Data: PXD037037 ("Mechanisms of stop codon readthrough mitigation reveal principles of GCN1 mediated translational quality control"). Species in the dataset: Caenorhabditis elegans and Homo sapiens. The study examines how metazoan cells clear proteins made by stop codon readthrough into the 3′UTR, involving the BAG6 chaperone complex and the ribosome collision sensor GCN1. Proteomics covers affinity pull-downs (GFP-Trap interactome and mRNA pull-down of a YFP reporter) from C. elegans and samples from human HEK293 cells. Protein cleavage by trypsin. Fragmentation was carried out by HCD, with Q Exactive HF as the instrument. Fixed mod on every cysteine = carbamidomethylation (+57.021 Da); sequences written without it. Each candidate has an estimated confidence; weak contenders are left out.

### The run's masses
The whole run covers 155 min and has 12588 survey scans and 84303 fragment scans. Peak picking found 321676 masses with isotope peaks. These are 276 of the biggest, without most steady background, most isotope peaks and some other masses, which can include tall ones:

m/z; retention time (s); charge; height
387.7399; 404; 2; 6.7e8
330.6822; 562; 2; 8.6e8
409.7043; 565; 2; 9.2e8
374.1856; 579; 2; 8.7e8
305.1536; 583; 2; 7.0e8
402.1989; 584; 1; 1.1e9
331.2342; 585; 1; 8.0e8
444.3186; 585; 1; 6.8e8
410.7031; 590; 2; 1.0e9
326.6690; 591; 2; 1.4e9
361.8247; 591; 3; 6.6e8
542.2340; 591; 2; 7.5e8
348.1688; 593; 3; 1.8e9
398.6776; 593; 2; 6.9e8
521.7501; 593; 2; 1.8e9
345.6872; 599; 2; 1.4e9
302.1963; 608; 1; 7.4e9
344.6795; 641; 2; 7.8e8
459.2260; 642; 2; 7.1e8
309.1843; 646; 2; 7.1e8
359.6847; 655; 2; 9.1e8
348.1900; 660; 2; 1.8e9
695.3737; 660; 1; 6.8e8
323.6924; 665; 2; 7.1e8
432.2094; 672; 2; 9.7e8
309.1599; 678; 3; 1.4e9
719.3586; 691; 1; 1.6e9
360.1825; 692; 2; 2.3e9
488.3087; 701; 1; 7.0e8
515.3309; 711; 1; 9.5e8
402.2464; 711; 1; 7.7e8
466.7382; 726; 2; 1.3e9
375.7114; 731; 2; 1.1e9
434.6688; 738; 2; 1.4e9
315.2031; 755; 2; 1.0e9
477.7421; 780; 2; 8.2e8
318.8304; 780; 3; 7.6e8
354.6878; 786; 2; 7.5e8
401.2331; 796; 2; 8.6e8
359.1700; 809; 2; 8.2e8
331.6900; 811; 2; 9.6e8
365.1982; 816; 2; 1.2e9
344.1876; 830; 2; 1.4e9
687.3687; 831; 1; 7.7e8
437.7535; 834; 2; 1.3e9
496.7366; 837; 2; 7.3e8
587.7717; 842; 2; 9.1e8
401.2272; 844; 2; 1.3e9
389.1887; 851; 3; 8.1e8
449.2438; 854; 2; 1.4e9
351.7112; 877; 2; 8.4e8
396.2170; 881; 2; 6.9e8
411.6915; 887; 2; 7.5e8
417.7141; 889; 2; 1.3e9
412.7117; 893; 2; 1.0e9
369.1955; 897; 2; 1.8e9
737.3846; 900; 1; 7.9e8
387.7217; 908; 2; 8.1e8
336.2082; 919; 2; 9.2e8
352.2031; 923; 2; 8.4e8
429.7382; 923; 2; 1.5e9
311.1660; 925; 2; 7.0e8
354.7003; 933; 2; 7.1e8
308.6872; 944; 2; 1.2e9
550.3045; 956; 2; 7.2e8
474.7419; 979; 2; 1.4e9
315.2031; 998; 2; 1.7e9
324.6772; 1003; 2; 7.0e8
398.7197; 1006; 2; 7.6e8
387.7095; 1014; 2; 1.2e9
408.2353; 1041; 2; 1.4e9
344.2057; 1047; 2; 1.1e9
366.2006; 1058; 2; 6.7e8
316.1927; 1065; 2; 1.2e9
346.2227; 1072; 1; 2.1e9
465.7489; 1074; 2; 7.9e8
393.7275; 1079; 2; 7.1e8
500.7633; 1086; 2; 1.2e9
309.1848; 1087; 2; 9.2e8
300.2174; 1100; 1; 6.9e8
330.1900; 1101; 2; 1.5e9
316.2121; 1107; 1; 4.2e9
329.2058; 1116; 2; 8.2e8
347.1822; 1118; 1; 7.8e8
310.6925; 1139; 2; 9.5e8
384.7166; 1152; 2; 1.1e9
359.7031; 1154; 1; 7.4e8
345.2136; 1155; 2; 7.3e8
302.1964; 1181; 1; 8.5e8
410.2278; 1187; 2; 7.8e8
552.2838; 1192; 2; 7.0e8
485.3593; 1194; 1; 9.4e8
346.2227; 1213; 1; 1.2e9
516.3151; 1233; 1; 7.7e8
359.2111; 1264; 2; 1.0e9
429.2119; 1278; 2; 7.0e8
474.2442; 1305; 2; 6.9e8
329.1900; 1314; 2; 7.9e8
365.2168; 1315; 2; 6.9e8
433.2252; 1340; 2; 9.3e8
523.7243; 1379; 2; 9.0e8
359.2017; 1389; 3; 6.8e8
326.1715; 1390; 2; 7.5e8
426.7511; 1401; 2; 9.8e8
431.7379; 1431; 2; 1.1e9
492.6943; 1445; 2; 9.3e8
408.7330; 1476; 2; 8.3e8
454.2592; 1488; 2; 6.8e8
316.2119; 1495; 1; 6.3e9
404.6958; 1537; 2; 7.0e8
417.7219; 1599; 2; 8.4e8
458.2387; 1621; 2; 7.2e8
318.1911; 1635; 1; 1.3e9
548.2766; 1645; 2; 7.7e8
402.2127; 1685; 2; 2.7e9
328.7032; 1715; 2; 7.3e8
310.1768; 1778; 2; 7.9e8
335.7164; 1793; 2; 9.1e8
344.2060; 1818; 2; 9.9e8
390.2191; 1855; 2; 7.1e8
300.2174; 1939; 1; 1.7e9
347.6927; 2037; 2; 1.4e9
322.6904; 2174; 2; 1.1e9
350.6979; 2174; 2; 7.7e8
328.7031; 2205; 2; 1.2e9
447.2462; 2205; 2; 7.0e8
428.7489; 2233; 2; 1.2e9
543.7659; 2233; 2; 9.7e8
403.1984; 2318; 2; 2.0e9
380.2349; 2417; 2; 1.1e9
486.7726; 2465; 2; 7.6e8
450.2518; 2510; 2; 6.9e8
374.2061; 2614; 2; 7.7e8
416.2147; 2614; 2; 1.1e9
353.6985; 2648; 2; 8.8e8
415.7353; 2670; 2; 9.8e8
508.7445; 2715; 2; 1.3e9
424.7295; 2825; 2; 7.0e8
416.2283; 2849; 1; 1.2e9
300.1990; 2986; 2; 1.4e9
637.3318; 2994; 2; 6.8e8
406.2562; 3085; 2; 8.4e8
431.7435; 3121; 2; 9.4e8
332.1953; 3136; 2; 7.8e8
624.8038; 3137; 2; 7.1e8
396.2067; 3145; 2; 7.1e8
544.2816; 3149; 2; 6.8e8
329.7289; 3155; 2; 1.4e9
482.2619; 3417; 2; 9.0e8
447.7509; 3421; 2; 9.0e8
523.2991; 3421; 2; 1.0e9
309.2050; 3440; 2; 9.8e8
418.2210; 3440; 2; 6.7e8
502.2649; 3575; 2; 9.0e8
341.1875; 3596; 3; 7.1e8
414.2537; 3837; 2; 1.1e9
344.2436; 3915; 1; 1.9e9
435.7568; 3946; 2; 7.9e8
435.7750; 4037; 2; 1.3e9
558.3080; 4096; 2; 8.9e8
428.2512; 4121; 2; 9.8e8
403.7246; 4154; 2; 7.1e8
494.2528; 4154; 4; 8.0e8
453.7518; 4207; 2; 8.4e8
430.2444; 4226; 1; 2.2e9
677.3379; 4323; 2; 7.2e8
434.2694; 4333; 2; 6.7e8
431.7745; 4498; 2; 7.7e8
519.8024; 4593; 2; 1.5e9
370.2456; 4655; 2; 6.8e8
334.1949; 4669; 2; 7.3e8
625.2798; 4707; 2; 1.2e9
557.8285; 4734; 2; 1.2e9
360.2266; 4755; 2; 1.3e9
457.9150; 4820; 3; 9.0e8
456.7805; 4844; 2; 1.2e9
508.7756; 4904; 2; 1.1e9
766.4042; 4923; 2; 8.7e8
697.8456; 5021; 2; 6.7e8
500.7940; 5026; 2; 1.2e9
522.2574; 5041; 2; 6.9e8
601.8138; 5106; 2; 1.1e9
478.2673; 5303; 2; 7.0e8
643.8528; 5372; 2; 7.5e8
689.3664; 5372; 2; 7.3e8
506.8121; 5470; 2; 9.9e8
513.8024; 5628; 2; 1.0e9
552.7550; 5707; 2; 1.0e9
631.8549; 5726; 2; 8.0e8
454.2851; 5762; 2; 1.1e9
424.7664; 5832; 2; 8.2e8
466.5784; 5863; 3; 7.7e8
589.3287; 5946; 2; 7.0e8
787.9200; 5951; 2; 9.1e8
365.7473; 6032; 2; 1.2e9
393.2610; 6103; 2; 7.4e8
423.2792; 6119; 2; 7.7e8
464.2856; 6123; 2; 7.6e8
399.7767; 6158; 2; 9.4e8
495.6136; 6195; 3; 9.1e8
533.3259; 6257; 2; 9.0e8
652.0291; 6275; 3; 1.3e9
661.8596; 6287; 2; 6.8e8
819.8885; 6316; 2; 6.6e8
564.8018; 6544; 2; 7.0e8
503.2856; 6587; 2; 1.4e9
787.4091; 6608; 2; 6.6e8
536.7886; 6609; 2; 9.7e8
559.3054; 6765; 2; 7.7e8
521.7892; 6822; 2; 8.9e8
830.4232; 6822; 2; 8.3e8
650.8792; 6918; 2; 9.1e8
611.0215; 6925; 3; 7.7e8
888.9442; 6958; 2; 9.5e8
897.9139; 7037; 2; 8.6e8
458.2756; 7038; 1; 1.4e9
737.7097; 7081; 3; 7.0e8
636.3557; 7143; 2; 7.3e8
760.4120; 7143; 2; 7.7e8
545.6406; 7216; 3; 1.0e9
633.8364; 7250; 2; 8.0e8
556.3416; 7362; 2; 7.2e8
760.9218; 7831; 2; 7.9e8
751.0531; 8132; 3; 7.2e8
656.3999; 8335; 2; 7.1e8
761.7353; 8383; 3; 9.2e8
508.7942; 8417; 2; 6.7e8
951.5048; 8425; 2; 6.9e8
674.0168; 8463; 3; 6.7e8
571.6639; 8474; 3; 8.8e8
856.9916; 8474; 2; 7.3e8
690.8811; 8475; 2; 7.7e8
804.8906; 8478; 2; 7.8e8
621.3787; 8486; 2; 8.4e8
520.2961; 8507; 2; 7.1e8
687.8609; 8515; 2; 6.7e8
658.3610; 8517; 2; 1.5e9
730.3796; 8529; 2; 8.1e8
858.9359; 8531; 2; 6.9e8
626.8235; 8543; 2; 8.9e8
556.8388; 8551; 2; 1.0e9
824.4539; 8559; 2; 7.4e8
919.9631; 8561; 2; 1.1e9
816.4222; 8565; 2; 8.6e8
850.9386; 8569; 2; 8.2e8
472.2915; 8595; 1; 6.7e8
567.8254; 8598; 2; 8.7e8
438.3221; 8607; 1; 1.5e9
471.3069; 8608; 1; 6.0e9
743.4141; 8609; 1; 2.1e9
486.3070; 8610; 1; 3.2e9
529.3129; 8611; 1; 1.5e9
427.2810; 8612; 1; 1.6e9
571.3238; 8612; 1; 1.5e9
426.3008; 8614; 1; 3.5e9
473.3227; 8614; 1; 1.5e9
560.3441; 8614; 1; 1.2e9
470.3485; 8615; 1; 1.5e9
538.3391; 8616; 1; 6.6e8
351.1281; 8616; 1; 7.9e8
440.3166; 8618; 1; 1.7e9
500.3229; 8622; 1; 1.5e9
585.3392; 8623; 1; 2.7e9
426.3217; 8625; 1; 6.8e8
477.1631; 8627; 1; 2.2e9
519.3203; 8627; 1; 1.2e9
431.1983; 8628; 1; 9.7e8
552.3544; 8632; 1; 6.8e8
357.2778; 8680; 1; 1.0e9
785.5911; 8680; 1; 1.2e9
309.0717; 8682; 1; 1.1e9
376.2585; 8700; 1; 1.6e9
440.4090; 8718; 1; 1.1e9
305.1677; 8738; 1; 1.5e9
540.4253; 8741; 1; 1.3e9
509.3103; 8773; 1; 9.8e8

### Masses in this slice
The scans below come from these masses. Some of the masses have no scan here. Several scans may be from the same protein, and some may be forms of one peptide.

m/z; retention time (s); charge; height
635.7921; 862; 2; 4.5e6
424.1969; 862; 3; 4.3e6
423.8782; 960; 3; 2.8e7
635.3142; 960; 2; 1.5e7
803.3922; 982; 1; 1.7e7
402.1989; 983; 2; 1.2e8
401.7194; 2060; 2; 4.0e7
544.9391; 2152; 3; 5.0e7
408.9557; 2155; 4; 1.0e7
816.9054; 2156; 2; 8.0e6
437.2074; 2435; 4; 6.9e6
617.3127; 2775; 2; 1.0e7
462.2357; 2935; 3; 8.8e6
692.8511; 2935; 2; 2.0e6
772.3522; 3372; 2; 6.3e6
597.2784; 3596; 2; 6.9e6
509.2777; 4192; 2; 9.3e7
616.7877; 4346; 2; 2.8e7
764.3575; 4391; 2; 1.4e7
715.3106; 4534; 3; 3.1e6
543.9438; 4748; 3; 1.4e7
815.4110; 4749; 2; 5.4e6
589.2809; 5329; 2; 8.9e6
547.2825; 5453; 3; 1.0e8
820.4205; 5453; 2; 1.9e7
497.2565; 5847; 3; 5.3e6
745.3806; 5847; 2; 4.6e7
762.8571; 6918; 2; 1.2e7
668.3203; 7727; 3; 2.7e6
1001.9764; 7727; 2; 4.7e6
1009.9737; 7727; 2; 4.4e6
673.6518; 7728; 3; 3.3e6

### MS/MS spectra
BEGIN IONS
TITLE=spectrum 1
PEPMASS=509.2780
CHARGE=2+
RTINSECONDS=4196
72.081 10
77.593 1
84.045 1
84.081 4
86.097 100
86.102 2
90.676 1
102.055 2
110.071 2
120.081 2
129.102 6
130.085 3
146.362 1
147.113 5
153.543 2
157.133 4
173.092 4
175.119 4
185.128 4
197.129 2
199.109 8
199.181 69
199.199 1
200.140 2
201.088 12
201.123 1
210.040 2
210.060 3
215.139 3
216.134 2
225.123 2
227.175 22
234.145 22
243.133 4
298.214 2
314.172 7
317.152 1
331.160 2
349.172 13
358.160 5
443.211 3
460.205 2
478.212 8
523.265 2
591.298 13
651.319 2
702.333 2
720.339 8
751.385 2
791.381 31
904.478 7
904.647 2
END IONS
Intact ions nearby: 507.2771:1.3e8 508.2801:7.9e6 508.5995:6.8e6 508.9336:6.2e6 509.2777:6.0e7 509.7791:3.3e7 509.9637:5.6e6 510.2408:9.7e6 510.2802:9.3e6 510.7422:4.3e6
Match: LLAELEDSK, probability 99%
Peaks accounted for: 84.05 imm. E-18; 84.08 imm. K-17; 86.10 imm. L/I; 102.06 imm. E; 129.10 y1-18; 130.09 y1-17; 147.11 y1; 157.13 int. LA-28; 173.09 int. AE-28; 185.13 int. LA; 199.18 a2; 201.09 int. AE; 215.14 int. EL-28; 216.13 y2-18; 225.12 int. EL-18; 227.18 b2; 234.15 y2; 243.13 int. EL; 298.21 b3; 314.17 int. LAE; 331.16 y3-18; 349.17 y3; 358.16 int. LED; 443.21 int. AELE; 460.21 y4-18; 478.21 y4; 591.30 y5; 702.33 y6-18; 720.34 y6; 791.38 y7

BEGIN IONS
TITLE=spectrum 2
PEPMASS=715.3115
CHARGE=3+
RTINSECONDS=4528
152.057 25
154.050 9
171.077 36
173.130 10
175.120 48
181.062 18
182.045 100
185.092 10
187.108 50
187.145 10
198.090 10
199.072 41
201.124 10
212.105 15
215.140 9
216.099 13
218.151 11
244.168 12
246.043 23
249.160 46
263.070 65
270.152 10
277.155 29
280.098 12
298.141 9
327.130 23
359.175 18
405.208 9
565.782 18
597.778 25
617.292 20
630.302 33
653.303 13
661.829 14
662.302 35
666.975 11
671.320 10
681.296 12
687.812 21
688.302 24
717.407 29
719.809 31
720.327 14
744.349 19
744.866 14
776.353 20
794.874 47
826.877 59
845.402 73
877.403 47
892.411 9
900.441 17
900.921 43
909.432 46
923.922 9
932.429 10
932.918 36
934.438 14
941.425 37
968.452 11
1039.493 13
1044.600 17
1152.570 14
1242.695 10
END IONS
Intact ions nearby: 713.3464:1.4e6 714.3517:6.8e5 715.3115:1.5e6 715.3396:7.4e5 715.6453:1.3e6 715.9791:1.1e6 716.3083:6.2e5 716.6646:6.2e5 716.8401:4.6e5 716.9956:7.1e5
Match: DM[+15.9949]QTTIDELREDM[+15.9949]ETER, probability 99%
Peaks accounted for: 175.12 y1; 199.07 b2-64; 263.07 b2; 327.13 b3-64; 405.21 y3; 597.78 y9^2; 617.29 y5-64; 630.30 y10-64^2; 653.30 y10-18^2; 662.30 y10^2; 681.30 y5; 687.81 y11-64^2; 688.30 b6-18; 719.81 y11^2; 744.35 y12-64^2; 776.35 y12^2; 794.87 y13-64^2; 826.88 y13^2; 845.40 y14-64^2; 877.40 y14^2; 909.43 y15-64^2; 932.43 y15-18^2; 932.92 y15-17^2; 941.43 y15^2

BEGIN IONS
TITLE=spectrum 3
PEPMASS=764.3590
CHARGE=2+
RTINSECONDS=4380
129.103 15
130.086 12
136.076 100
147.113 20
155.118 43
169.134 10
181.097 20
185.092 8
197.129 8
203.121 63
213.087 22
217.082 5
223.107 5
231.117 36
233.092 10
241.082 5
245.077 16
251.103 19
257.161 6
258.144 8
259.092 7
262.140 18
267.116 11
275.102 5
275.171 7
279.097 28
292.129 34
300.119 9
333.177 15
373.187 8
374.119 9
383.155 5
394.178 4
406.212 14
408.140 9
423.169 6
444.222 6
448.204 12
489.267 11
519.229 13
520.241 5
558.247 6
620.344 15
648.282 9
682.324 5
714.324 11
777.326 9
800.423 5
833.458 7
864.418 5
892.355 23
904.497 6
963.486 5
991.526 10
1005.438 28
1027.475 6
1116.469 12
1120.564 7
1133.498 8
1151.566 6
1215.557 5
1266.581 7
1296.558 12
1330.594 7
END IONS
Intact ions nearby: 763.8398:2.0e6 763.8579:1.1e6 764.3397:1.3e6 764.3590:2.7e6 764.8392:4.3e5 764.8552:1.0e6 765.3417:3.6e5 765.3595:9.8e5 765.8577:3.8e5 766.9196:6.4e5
Match: YDEESANVTLMQK, probability 99%
Peaks accounted for: 129.10 y1-18; 130.09 y1-17; 136.08 imm. Y; 147.11 y1; 251.10 a2; 257.16 y2-18; 258.14 y2-17; 275.17 y2; 279.10 b2; 374.12 int. DEE; 406.21 y3; 408.14 b3; 620.34 y5; 833.46 y7; 904.50 y8; 991.53 y9; 1120.56 y10
Apparently also in the isolation window: VMYQLDEEADADK/2 at m/z 763.84, with 231.12 b2; 262.14 y2; 333.18 y3; 394.18 b3; 448.20 y4; 648.28 y6; 777.33 y7; 892.36 y8; 1005.44 y9; 1133.50 y10; 1296.56 y11

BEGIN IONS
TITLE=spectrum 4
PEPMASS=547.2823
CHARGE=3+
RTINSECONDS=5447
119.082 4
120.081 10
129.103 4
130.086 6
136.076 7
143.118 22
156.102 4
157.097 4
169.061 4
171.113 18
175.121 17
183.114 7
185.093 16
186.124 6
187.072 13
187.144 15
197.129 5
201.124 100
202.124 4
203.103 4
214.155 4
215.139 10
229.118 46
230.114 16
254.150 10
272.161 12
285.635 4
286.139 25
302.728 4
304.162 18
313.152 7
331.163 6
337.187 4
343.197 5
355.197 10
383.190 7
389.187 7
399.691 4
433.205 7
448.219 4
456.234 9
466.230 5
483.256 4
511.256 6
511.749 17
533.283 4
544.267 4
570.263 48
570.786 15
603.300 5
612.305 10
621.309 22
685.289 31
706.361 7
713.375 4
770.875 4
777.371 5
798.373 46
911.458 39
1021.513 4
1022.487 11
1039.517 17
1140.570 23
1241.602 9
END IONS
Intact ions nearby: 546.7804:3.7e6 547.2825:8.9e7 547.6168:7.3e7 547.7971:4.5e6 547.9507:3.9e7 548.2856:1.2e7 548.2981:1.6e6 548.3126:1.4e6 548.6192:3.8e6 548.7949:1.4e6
Match: VEGLTTQLLDHEER, probability 99%
Peaks accounted for: 143.12 int. GL-28; 169.06 int. EG-18; 171.11 int. GL; 175.12 y1; 185.09 int. TT-18; 187.07 int. EG; 187.14 int. LT-28; 197.13 int. LT-18; 201.12 a2; 203.10 int. TT; 215.14 int. LT; 229.12 b2; 230.11 int. TQ; 254.15 int. GLT-18; 272.16 int. GLT; 285.64 y4^2; 286.14 b3; 304.16 y2; 313.15 int. TTQ-18; 331.16 int. TTQ; 343.20 int. TQL; 399.69 y6^2; 433.21 y3; 456.23 y7^2; 511.26 y8-18^2; 511.75 y8-17^2; 570.26 y4; 570.79 y9^2; 612.31 y10-18^2; 621.31 y10^2; 685.29 y5; 706.36 y12^2; 798.37 y6; 911.46 y7; 1021.51 y8-18; 1022.49 y8-17; 1039.52 y8; 1140.57 y9; 1241.60 y10

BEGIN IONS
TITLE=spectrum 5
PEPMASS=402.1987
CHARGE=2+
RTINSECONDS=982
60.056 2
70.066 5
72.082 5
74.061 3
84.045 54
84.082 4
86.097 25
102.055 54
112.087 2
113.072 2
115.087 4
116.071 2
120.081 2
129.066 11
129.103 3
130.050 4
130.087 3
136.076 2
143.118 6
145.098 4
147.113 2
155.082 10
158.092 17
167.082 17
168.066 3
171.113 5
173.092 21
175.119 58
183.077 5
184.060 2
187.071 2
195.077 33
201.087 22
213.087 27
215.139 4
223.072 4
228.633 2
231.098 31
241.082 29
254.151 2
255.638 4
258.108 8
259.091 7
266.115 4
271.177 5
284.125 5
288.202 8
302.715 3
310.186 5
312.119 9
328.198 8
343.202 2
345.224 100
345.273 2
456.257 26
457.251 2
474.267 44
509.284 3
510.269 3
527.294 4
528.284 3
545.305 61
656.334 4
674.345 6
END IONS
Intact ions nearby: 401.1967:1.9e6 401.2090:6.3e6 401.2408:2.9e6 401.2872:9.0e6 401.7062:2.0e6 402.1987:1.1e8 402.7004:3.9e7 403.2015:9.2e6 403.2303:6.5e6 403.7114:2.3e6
Match: EEAEGLR, probability 99%
Peaks accounted for: 84.05 imm. E-18; 86.10 imm. L/I; 102.06 a1; 112.09 imm. R-17; 143.12 int. GL-28; 158.09 y1-17; 171.11 int. GL; 173.09 int. EA-28; 175.12 y1; 183.08 int. EA-18; 187.07 int. EG; 201.09 int. EA; 228.63 y4-18^2; 231.10 a2; 241.08 b2-18; 258.11 int. AEG; 259.09 b2; 271.18 y2-17; 288.20 y2; 312.12 b3-18; 328.20 y3-17; 345.22 y3; 456.26 y4-18; 474.27 y4; 527.29 y5-18; 528.28 y5-17; 545.31 y5; 656.33 y6-18; 674.35 y6

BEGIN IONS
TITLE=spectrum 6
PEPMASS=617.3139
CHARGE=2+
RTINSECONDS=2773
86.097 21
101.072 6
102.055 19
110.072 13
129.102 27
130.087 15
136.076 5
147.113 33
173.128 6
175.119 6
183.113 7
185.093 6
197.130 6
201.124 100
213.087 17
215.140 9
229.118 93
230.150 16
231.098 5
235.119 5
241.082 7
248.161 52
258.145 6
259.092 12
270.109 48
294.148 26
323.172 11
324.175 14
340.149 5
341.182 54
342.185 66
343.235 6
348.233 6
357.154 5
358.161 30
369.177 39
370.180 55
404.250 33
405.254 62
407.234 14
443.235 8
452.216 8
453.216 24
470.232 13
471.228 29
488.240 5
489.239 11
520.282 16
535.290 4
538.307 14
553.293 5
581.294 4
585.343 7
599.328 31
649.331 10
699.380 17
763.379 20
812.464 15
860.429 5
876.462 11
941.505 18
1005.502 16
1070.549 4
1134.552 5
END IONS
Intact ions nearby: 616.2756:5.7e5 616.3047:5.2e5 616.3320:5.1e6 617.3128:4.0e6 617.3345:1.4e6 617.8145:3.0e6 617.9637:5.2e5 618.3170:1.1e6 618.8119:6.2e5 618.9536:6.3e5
Match: VEELNNQLM[+15.9949]K, probability 99%
Peaks accounted for: 86.10 imm. L/I; 101.07 imm. Q; 102.06 imm. E; 129.10 y1-18; 130.09 y1-17; 147.11 y1; 201.12 a2; 229.12 b2; 230.15 y2-64; 294.15 y2; 340.15 b3-18; 343.24 y3-64; 357.15 int. NNQ; 358.16 b3; 407.23 y3; 535.29 y4; 649.33 y5; 699.38 y6-64; 763.38 y6; 812.46 y7-64; 876.46 y7; 941.51 y8-64; 1005.50 y8; 1070.55 y9-64; 1134.55 y9

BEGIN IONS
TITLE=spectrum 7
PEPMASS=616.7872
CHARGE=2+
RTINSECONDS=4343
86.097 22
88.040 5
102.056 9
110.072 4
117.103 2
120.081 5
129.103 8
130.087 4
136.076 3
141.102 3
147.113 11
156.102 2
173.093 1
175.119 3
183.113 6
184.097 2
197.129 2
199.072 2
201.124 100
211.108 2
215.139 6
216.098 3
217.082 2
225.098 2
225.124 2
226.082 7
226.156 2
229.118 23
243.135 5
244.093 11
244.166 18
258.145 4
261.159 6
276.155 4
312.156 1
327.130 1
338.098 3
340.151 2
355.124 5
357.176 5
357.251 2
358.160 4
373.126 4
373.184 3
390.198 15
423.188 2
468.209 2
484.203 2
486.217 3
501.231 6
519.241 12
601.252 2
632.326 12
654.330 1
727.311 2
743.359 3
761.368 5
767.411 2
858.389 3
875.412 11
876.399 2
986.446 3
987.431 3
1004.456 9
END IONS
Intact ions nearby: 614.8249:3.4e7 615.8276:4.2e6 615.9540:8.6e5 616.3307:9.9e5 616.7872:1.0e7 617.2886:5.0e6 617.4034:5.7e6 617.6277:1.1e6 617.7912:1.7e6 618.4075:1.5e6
Match: DLENELENEK, probability 99%
Peaks accounted for: 86.10 imm. L/I; 88.04 a1; 102.06 imm. E; 129.10 y1-18; 130.09 y1-17; 147.11 y1; 201.12 a2; 211.11 b2-18; 215.14 int. LE-28; 216.10 int. EN-28; 225.12 int. LE-18; 226.08 int. EN-18; 229.12 b2; 243.14 int. LE; 244.09 int. EN; 258.15 y2-18; 276.16 y2; 340.15 b3-18; 357.18 int. LEN; 358.16 b3; 390.20 y3; 486.22 int. LENE; 501.23 y4-18; 519.24 y4; 601.25 b5; 632.33 y5; 743.36 y6-18; 761.37 y6; 858.39 y7-17; 875.41 y7; 986.45 y8-18; 987.43 y8-17; 1004.46 y8

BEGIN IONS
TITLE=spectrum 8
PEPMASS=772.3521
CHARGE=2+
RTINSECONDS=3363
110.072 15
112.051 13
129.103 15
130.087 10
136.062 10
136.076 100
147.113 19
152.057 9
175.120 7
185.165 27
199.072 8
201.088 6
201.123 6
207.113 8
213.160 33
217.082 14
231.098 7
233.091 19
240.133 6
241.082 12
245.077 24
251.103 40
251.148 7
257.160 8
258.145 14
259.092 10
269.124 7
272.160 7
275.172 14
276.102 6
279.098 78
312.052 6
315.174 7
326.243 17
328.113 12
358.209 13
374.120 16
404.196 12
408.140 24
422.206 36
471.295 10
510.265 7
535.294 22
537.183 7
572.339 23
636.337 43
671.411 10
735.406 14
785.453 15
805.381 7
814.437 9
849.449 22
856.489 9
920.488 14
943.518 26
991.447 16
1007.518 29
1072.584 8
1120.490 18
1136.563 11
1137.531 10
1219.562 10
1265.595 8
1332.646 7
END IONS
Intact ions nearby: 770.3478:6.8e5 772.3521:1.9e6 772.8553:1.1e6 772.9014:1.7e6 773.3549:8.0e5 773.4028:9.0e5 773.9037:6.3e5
Compared with scan 3, this peptide measures about 15.99 Da heavier. Shared peaks include scan 3's b2, b3, y1 and y2. Shifted by that mass: that scan's y3 to 422.21, y5 to 636.34, y7 to 849.45, y8 to 920.49, y9 to 1007.52.
Match: YDEESANVTLM[+15.9949]QK, probability 99%
Peaks accounted for: 129.10 y1-18; 130.09 y1-17; 136.08 imm. Y; 147.11 y1; 199.07 int. ES-18; 201.12 int. VT; 217.08 int. ES; 231.10 int. EE-28; 241.08 int. EE-18; 245.08 int. DE; 251.10 a2; 257.16 y2-18; 258.15 y2-17; 259.09 int. EE; 275.17 y2; 276.10 int. M[+15.9949]Q; 279.10 b2; 358.21 y3-64; 374.12 int. DEE; 404.20 y3-18; 408.14 b3; 422.21 y3; 471.30 y4-64; 535.29 y4; 537.18 b4; 572.34 y5-64; 636.34 y5; 671.41 y6-64; 735.41 y6; 785.45 y7-64; 849.45 y7; 856.49 y8-64; 920.49 y8; 943.52 y9-64; 1007.52 y9; 1136.56 y10; 1265.60 y11
Apparently also in the isolation window: VILVEGEGNTGGNSAK/2 at m/z 772.90, with 213.16 b2; 326.24 b3; 805.38 y9; 991.45 y11; 1120.49 y12; 1219.56 y13; 1332.65 y14

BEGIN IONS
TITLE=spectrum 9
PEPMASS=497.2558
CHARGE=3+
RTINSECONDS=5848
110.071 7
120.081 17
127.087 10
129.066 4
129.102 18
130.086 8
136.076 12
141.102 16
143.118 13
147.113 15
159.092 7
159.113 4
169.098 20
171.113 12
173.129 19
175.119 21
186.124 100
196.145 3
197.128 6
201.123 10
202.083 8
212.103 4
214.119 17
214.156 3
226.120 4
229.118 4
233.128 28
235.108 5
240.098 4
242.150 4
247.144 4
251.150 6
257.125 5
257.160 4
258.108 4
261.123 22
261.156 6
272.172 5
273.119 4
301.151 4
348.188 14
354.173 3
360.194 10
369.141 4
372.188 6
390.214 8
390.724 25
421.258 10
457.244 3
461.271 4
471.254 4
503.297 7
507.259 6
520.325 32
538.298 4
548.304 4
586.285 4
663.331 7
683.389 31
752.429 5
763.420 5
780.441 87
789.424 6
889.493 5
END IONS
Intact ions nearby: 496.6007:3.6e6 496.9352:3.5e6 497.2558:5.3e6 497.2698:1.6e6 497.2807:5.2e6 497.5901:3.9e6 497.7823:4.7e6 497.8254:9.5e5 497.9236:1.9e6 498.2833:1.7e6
Match: SLQQELQDSISNK, probability 90%
Peaks accounted for: 129.10 y1-18; 130.09 y1-17; 147.11 y1; 173.13 a2; 201.12 b2; 261.16 y2; 348.19 y3; 457.24 b4; 461.27 y4; 548.30 y5; 586.29 b5; 663.33 y6
Apparently also in the isolation window: VASNVEVGTQLGWK/3 at m/z 496.60, with 171.11 b2; 372.19 b4; 390.21 y3; 471.25 b5; 503.30 y4; 789.42 y7

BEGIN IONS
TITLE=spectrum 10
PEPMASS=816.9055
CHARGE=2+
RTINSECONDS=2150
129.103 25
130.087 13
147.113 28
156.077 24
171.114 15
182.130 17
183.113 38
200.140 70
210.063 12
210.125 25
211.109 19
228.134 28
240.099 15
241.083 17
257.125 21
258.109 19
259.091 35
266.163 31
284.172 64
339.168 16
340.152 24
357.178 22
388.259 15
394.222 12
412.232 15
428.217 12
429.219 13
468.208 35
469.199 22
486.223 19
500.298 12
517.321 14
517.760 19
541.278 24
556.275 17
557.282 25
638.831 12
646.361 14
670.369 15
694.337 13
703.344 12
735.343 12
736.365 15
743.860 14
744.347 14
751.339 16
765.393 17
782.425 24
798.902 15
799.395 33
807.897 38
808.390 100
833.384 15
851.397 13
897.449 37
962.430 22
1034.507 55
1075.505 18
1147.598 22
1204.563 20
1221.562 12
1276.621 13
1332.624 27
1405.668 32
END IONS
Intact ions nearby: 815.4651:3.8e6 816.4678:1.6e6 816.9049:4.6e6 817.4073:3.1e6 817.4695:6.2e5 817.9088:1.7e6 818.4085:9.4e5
Match: QVEELHDQIEQHK, probability 99%
Peaks accounted for: 129.10 y1-18; 130.09 y1-17; 147.11 y1; 200.14 a2; 210.13 b2-18; 211.11 b2-17; 228.13 b2; 240.10 int. EQ-18; 258.11 int. EQ; 266.16 y2-18; 284.17 y2; 339.17 b3-18; 340.15 b3-17; 357.18 b3; 394.22 y3-18; 412.23 y3; 468.21 b4-18; 469.20 b4-17; 486.22 b4; 517.76 y8^2; 541.28 y4; 638.83 y10^2; 694.34 y11-18^2; 703.34 y11^2; 735.34 b12-17^2; 736.37 b6; 743.86 b12^2; 744.35 y12-17^2; 765.39 y6-17; 782.43 y6; 807.90 prec-18^2; 808.39 prec-17^2; 833.38 b7-18; 851.40 b7; 897.45 y7; 962.43 b8-17; 1034.51 y8; 1075.51 b9-17; 1147.60 y9; 1204.56 b10-17; 1221.56 b10; 1276.62 y10; 1332.62 b11-17; 1405.67 y11

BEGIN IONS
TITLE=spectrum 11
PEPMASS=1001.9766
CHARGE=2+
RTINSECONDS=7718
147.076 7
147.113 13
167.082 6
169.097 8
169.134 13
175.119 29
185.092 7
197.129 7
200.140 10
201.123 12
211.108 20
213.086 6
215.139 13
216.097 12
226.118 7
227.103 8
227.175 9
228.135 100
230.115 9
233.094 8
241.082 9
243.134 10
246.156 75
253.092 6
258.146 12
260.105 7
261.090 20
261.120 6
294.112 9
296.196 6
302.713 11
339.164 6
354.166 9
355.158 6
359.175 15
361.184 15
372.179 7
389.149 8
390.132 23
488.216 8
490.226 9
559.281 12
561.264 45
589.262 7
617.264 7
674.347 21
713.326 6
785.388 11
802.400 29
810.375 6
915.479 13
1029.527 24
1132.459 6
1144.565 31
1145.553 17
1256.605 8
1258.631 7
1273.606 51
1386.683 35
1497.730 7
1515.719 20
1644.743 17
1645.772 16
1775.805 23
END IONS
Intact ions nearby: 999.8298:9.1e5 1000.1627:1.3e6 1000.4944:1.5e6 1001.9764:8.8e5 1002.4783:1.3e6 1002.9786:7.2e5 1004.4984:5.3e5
Match: VQMEELEDNLQIAEDAR, probability 99%
Peaks accounted for: 175.12 y1; 200.14 a2; 211.11 b2-17; 215.14 int. EL-28; 228.14 b2; 233.09 int. ME-28; 243.13 int. EL; 246.16 y2; 260.11 int. QM; 261.09 int. ME; 354.17 int. EEL-18; 359.18 b3; 361.18 y3; 372.18 int. EEL; 389.15 int. QME; 390.13 int. MEE; 488.22 b4; 490.23 y4; 561.26 y5; 589.26 a5; 617.26 b5; 674.35 y6; 713.33 b6-17; 785.39 y7-17; 802.40 y7; 915.48 y8; 1029.53 y9; 1144.57 y10; 1273.61 y11; 1386.68 y12; 1497.73 y13-18; 1515.72 y13; 1644.74 y14; 1775.81 y15

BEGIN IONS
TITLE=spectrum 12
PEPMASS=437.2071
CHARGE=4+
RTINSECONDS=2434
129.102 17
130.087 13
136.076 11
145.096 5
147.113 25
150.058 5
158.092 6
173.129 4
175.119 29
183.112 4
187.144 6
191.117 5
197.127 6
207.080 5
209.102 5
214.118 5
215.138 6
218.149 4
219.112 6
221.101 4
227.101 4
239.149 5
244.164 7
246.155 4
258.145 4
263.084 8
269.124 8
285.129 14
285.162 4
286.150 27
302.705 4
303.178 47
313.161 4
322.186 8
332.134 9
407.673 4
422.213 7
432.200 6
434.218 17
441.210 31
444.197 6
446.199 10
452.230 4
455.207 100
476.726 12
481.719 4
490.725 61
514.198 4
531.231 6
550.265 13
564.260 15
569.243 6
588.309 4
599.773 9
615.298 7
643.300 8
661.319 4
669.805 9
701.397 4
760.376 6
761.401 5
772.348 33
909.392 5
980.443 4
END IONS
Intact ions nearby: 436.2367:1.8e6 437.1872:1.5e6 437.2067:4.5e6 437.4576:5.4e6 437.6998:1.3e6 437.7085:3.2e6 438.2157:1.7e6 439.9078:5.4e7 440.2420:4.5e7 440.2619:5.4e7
Match: VREEEEHAFANMQR, probability 99%
Peaks accounted for: 158.09 y1-17; 175.12 y1; 191.12 int. AF-28; 209.10 y3-17^2; 219.11 int. AF; 239.15 b2-17; 286.15 y2-17; 303.18 y2; 434.22 y3; 446.20 b7-18^2; 455.21 b7^2; 481.72 b8-18^2; 490.73 b8^2; 531.23 y4-17; 564.26 b9^2; 599.77 b10^2; 643.30 b5; 772.35 b6; 980.44 b8

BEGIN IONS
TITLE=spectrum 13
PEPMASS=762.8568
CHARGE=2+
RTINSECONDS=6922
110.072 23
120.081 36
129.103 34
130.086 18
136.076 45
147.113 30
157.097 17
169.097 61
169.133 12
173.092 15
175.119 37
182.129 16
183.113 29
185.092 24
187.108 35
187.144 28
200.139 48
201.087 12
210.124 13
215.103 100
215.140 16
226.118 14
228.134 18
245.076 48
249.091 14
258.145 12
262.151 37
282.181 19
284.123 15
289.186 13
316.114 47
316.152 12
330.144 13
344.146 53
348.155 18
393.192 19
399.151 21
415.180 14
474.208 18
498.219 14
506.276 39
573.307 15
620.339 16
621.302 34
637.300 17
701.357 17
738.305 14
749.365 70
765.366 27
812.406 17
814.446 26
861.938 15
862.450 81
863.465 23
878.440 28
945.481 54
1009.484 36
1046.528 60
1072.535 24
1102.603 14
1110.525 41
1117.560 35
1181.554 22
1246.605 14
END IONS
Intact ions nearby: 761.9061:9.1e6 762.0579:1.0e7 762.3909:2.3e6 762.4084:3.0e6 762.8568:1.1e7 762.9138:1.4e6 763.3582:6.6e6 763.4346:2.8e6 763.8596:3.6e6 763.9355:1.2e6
Match: VDEATM[+15.9949]LQDLMSR, probability 99%
Peaks accounted for: 175.12 y1; 187.11 a2; 215.10 b2; 262.15 y2; 316.11 int. DEA; 316.15 a3; 344.15 b3; 393.19 y3; 415.18 b4; 498.22 b5-18; 506.28 y4; 621.30 y5; 749.37 y6; 862.45 y7; 945.48 y8-64; 1009.48 y8; 1046.53 y9-64; 1110.53 y9; 1117.56 y10-64; 1181.55 y10; 1246.61 y11-64

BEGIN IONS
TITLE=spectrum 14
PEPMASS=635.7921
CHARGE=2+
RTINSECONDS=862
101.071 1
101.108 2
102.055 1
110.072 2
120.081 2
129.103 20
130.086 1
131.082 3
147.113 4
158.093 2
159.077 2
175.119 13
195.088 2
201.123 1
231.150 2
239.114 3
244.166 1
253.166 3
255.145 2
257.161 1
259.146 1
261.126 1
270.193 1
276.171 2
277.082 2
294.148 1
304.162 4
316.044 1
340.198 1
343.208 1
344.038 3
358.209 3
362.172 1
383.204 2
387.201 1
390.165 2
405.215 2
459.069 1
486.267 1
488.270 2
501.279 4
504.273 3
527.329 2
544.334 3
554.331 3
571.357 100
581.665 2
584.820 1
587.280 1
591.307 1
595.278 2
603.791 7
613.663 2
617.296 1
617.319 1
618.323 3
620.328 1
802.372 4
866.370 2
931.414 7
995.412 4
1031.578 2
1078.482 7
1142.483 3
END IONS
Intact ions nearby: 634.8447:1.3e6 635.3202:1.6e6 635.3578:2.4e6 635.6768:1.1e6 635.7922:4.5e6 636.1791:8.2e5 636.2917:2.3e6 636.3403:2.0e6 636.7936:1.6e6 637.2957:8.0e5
Match: KFESQM[+15.9949]AEER, probability 99%
Peaks accounted for: 101.07 imm. Q; 101.11 a1; 102.06 imm. E; 120.08 imm. F; 158.09 y1-17; 175.12 y1; 259.15 b2-17; 276.17 b2; 304.16 y2; 387.20 b3-18; 405.22 b3; 587.28 y5-64; 603.79 prec-64^2; 802.37 y7-64; 866.37 y7; 931.41 y8-64; 995.41 y8; 1078.48 y9-64; 1142.48 y9

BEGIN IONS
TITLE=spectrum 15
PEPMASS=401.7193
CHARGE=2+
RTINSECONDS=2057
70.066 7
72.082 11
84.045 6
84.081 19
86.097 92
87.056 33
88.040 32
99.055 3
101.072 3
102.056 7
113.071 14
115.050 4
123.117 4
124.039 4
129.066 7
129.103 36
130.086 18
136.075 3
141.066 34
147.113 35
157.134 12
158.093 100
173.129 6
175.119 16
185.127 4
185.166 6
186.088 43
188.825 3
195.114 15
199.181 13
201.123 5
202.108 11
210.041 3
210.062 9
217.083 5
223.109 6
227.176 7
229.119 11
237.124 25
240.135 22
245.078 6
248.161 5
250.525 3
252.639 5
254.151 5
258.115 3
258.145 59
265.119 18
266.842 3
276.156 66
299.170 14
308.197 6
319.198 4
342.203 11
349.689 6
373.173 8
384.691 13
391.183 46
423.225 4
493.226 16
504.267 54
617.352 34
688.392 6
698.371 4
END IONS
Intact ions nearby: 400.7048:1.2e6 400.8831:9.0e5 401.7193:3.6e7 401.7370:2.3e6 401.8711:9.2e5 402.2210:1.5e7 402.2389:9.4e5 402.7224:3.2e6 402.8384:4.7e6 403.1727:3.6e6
Match: NALLDEK, probability 95%
Peaks accounted for: 84.05 imm. E-18; 84.08 imm. K-17; 86.10 imm. L/I; 87.06 a1; 88.04 imm. D; 102.06 imm. E; 129.10 y1-18; 130.09 y1-17; 147.11 y1; 157.13 int. AL-28; 158.09 a2; 185.13 int. AL; 186.09 b2; 199.18 int. LL-28; 201.12 int. LD-28; 217.08 int. DE-28; 227.18 int. LL; 229.12 int. LD; 245.08 int. DE; 252.64 y4^2; 258.15 y2-18; 276.16 y2; 299.17 b3; 342.20 int. LLD; 373.17 y3-18; 391.18 y3; 504.27 y4; 617.35 y5; 688.39 y6

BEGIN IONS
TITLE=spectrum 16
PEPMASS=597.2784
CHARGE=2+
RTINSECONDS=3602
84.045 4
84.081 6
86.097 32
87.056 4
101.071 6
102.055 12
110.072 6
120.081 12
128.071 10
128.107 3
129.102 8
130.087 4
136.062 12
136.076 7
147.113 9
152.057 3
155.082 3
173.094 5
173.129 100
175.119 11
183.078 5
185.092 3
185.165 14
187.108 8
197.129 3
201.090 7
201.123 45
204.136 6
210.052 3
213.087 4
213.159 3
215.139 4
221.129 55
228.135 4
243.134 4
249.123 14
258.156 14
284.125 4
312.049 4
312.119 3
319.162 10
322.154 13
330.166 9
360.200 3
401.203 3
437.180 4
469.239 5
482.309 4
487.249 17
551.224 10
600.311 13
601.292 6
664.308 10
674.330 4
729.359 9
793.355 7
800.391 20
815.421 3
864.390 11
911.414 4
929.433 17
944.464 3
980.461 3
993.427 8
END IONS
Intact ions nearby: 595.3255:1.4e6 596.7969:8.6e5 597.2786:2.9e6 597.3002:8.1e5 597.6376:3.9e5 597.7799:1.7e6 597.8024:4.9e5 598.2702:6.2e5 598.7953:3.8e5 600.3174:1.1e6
Match: SLEAELNDM[+15.9949]R, probability 99%
Peaks accounted for: 84.05 imm. E-18; 86.10 imm. L/I; 87.06 imm. N; 102.06 imm. E; 173.13 a2; 175.12 y1; 201.12 b2; 258.16 y2-64; 322.15 y2; 330.17 b3; 401.20 b4; 437.18 y3; 551.22 y4; 600.31 y5-64; 664.31 y5; 793.36 y6; 800.39 y7-64; 864.39 y7; 929.43 y8-64; 993.43 y8

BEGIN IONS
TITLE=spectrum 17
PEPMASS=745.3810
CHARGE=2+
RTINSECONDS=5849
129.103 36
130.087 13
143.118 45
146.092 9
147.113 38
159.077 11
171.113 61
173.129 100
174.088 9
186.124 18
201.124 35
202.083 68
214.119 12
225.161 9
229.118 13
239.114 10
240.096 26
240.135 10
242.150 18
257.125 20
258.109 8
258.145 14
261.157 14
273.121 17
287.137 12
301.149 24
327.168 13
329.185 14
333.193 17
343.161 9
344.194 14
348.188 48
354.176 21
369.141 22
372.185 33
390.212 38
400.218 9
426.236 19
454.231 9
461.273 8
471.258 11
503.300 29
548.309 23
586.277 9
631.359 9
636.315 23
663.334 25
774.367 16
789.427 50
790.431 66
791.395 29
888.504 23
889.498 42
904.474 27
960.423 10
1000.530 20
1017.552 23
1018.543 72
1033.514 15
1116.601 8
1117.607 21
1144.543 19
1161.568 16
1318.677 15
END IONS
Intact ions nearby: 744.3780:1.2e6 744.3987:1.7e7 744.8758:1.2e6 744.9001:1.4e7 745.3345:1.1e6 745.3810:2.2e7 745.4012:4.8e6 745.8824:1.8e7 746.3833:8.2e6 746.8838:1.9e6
Same neutral mass as scan 9, in a different charge state and at about the same time. Recurring here: scan 9's b2, b5, y1, y2, y3, y4, y5 and y6.
Match: SLQQELQDSISNK, probability 99%
Peaks accounted for: 129.10 y1-18; 130.09 y1-17; 147.11 y1; 173.13 a2; 201.12 b2; 261.16 y2; 329.19 b3; 348.19 y3; 461.27 y4; 548.31 y5; 586.28 b5; 636.32 y11-18^2; 663.33 y6; 774.37 y7-17; 791.40 y7; 904.47 y8; 1033.51 y9; 1144.54 y10-17; 1161.57 y10
Apparently also in the isolation window: VASNVEVGTQLGWK/2 at m/z 744.40, with 171.11 b2; 258.15 b3; 333.19 y2; 390.21 y3; 471.26 b5; 503.30 y4; 631.36 y5; 789.43 y7; 1116.60 y10

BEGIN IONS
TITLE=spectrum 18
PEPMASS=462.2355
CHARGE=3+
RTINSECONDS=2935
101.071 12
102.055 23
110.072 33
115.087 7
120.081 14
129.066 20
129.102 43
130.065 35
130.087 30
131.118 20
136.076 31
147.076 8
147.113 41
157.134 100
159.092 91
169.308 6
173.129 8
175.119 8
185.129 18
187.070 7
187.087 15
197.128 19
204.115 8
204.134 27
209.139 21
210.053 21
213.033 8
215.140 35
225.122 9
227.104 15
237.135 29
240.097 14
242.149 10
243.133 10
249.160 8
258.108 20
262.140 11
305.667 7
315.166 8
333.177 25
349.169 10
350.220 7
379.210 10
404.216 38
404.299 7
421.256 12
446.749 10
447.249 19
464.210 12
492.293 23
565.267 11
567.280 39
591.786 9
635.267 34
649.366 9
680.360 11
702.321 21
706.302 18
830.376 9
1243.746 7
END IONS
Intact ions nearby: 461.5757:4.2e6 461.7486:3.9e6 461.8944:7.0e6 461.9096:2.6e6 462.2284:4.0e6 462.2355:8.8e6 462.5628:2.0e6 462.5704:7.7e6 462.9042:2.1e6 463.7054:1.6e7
Match: AIEQIQHTMEGK, probability 99%
Peaks accounted for: 101.07 imm. Q; 102.06 imm. E; 110.07 imm. H; 129.10 y1-18; 130.09 y1-17; 147.11 y1; 157.13 a2; 185.13 b2; 204.13 y2; 315.17 y3-18; 333.18 y3; 379.21 int. IQH; 464.21 y4; 565.27 y5; 591.79 y10-18^2; 702.32 y6; 830.38 y7

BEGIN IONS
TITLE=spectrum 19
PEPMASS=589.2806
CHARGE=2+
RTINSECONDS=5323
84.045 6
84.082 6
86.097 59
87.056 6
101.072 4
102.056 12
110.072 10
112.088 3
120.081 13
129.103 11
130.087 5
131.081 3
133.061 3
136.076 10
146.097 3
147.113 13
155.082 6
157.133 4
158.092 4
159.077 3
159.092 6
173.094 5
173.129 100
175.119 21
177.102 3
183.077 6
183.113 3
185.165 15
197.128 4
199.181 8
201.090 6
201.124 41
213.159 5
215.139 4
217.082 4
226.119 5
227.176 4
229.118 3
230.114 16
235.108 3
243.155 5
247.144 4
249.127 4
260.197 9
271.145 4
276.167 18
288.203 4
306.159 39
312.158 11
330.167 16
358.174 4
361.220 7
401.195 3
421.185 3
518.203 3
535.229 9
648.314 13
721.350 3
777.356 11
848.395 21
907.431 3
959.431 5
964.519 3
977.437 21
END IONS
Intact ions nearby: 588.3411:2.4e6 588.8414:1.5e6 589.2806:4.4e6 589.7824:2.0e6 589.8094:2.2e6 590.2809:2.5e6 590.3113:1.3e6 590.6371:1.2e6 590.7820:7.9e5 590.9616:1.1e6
Relative to scan 16, the neutral mass is about 16.00 Da lighter. Recurring here: scan 16's b2, b3 and y1. Shifted by that mass: scan 16's y2 to 306.16, y3 to 421.19, y4 to 535.23, y5 to 648.31, y6 to 777.36.
Match: SLEAELNDMR, probability 99%
Peaks accounted for: 84.05 imm. E-18; 86.10 imm. L/I; 87.06 imm. N; 102.06 imm. E; 112.09 imm. R-17; 158.09 y1-17; 173.13 a2; 175.12 y1; 183.11 b2-18; 201.12 b2; 306.16 y2; 312.16 b3-18; 330.17 b3; 421.19 y3; 518.20 y4-17; 535.23 y4; 648.31 y5; 777.36 y6; 848.40 y7; 959.43 y8-18; 977.44 y8

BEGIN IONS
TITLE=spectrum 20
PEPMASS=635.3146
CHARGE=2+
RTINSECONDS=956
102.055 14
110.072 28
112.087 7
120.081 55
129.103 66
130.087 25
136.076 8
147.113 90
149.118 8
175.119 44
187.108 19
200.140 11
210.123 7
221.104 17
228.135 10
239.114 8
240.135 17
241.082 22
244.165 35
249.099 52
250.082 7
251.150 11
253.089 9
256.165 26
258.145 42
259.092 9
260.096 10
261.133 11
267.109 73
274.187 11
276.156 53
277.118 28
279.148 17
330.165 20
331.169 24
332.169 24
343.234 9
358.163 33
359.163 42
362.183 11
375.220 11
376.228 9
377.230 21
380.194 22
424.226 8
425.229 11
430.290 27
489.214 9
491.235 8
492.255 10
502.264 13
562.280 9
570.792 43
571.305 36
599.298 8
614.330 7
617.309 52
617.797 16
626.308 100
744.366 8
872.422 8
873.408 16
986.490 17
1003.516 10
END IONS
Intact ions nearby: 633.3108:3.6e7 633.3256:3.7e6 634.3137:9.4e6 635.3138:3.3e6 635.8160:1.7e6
Match: EHLEESDRVR, probability 99%
Peaks accounted for: 102.06 a1; 110.07 imm. H; 112.09 imm. R-17; 175.12 y1; 239.11 a2; 249.10 b2-18; 267.11 b2; 274.19 y2; 362.18 b3-18; 380.19 b3; 430.29 y3; 502.26 y8^2; 562.28 y9-17^2; 570.79 y9^2; 626.31 prec-18^2; 744.37 y6-17; 872.42 y7-18; 873.41 y7-17; 986.49 y8-17; 1003.52 y8

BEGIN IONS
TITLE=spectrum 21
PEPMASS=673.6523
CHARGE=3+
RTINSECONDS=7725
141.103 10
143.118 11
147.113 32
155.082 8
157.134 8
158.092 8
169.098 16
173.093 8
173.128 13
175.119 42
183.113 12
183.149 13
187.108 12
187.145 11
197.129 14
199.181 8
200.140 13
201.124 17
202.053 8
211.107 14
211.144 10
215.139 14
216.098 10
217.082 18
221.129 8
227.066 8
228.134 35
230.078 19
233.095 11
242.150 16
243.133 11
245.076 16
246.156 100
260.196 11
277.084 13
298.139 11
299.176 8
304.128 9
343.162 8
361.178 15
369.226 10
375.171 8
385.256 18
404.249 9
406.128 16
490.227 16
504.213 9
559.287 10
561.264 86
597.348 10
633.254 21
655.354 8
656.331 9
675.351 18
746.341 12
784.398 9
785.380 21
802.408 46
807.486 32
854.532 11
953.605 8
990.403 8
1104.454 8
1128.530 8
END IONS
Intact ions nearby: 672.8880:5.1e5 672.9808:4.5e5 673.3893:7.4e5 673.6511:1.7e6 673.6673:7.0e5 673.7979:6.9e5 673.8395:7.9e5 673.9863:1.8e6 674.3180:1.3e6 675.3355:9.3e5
Relative to scan 11, the neutral mass is about 16.00 Da heavier. The peaks in common include that scan's b2, y1, y2, y4, y5 and y7. Shifted by that mass: that scan's b3 to 375.17, b4 to 504.21, b5 to 633.25.
Match: VQM[+15.9949]EELEDNLQIAEDAR, probability 99%
Peaks accounted for: 158.09 y1-17; 175.12 y1; 200.14 a2; 211.11 b2-17; 215.14 int. EL-28; 217.08 int. ED-28; 227.07 int. ED-18; 228.13 b2; 230.08 int. DN; 242.15 int. LQ; 243.13 int. EL; 245.08 int. ED; 246.16 y2; 277.08 int. M[+15.9949]E; 343.16 int. DNL; 375.17 b3; 406.13 int. M[+15.9949]EE; 490.23 y4; 504.21 b4; 561.26 y5; 633.25 b5; 656.33 y6-18; 746.34 b6; 784.40 y7-18; 785.38 y7-17; 802.41 y7; 990.40 b8; 1104.45 b9

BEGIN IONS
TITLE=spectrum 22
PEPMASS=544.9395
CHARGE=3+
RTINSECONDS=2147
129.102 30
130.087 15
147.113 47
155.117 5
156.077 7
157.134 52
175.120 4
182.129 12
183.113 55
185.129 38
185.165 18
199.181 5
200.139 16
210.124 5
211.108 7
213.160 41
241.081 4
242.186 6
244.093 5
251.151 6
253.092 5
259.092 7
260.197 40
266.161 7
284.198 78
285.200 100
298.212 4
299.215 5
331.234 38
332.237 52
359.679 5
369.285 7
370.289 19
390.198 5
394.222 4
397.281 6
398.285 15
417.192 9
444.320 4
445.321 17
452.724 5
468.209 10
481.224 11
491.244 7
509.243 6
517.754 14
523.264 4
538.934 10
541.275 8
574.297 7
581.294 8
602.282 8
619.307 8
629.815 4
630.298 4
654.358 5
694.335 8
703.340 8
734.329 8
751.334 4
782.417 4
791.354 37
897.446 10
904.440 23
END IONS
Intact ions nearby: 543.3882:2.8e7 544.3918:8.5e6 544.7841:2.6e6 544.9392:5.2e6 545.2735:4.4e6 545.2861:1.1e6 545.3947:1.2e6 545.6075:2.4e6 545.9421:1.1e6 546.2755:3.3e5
Same neutral mass as scan 10, at another charge and at about the same time. Recurring here: that scan's y1, y4, y6, y7, y8^2 and y11^2.
Match: QVEELHDQIEQHK, probability 99%
Peaks accounted for: 129.10 y1-18; 130.09 y1-17; 147.11 y1; 200.14 a2; 210.12 b2-18; 211.11 b2-17; 266.16 y2-18; 359.68 b6-18^2; 394.22 y3-18; 417.19 b7-18^2; 468.21 b4-18; 481.22 b8-18^2; 509.24 y8-17^2; 517.75 y8^2; 523.26 y4-18; 538.93 prec-18^3; 541.28 y4; 574.30 y9^2; 581.29 b5-18; 602.28 b10-18^2; 629.82 y10-18^2; 654.36 y5; 694.34 y11-18^2; 703.34 y11^2; 782.42 y6; 897.45 y7

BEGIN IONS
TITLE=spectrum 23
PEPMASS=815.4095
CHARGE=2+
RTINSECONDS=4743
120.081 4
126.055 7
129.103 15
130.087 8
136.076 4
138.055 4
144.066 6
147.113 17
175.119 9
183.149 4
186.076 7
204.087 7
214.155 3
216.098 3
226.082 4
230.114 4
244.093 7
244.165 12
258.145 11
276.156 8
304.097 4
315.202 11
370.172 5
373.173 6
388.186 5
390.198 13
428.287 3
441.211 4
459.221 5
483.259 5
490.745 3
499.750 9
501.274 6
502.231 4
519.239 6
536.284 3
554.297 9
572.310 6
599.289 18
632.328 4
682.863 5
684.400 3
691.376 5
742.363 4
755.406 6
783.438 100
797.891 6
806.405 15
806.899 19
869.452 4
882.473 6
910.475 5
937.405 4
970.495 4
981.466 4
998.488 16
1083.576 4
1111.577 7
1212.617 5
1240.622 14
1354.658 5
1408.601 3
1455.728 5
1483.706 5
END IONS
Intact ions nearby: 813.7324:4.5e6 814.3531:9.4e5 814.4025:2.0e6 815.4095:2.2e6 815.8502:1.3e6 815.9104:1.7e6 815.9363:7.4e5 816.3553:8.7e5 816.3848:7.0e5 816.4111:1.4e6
Against scan 7, this peptide measures about 397.24 Da heavier. Recurring here: scan 7's y1, y2, y3, y4 and y5. Shifted by that mass: scan 7's b3 to 755.41 (b6 here), b5 to 998.49 (b8 here).
Match: QIRDLENELENEK, probability 99%
Peaks accounted for: 129.10 y1-18; 130.09 y1-17; 147.11 y1; 214.16 a2; 258.15 y2-18; 276.16 y2; 373.17 y3-17; 390.20 y3; 490.75 b8-18^2; 499.75 b8^2; 519.24 y4; 632.33 y5; 742.36 b12^2; 755.41 b6; 806.41 prec-18^2; 806.90 prec-17^2; 869.45 b7; 970.50 a8; 981.47 b8-17; 998.49 b8; 1083.58 a9; 1111.58 b9; 1212.62 a10; 1240.62 b10; 1354.66 b11; 1483.71 b12

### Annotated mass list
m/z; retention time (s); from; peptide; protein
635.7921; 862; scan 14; KFESQM[+15.9949]AEER; nmy-1
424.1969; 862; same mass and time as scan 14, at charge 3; KFESQM[+15.9949]AEER; nmy-1
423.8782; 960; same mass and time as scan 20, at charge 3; EHLEESDRVR; nmy-1
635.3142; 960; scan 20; EHLEESDRVR; nmy-1
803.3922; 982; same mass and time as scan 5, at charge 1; EEAEGLR; nmy-1
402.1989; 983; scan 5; EEAEGLR; nmy-1
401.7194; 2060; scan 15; NALLDEK; nmy-1
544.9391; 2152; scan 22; QVEELHDQIEQHK; nmy-1
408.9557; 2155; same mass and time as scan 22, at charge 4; QVEELHDQIEQHK; nmy-1
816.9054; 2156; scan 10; QVEELHDQIEQHK; nmy-1
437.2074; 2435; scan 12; VREEEEHAFANMQR; nmy-1
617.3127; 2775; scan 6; VEELNNQLM[+15.9949]K; nmy-1
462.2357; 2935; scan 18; AIEQIQHTMEGK; nmy-1
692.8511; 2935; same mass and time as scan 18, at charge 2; AIEQIQHTMEGK; nmy-1
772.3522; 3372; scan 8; YDEESANVTLM[+15.9949]QK; nmy-1
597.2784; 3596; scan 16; SLEAELNDM[+15.9949]R; nmy-1
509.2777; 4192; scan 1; LLAELEDSK; nmy-1
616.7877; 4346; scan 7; DLENELENEK; nmy-1
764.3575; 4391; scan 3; YDEESANVTLMQK; nmy-1
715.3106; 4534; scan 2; DM[+15.9949]QTTIDELREDM[+15.9949]ETER; nmy-1
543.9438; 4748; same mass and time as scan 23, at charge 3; QIRDLENELENEK; nmy-1
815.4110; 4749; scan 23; QIRDLENELENEK; nmy-1
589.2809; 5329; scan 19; SLEAELNDMR; nmy-1
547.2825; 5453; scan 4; VEGLTTQLLDHEER; nmy-1
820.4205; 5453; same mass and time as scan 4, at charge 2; VEGLTTQLLDHEER; nmy-1
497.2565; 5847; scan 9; SLQQELQDSISNK; nmy-1
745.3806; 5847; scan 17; SLQQELQDSISNK; nmy-1
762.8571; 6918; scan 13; VDEATM[+15.9949]LQDLMSR; nmy-1
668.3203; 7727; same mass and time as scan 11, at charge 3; VQMEELEDNLQIAEDAR; nmy-1
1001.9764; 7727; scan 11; VQMEELEDNLQIAEDAR; nmy-1
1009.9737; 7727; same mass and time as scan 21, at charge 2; VQM[+15.9949]EELEDNLQIAEDAR; nmy-1
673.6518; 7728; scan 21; VQM[+15.9949]EELEDNLQIAEDAR; nmy-1

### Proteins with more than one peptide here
- Scans 1, 2, 3, 4, 5, 6, 7, 8, 9, 10, 11, 12, 13, 14, 15, 16, 17, 18, 19, 20, 21, 22 and 23: 18 peptides of Myosin-11 (nmy-1, Q20641). These scans cover residues 1007-1020, 1059-1067, 1077-1086, 1098-1110, 1114-1130, 1158-1170, 1181-1192, 1203-1215, 1294-1307, 1345-1358, 1449-1458, 1494-1503, 1505-1517, 1533-1559 and 1594-1606 of its 1963 residues.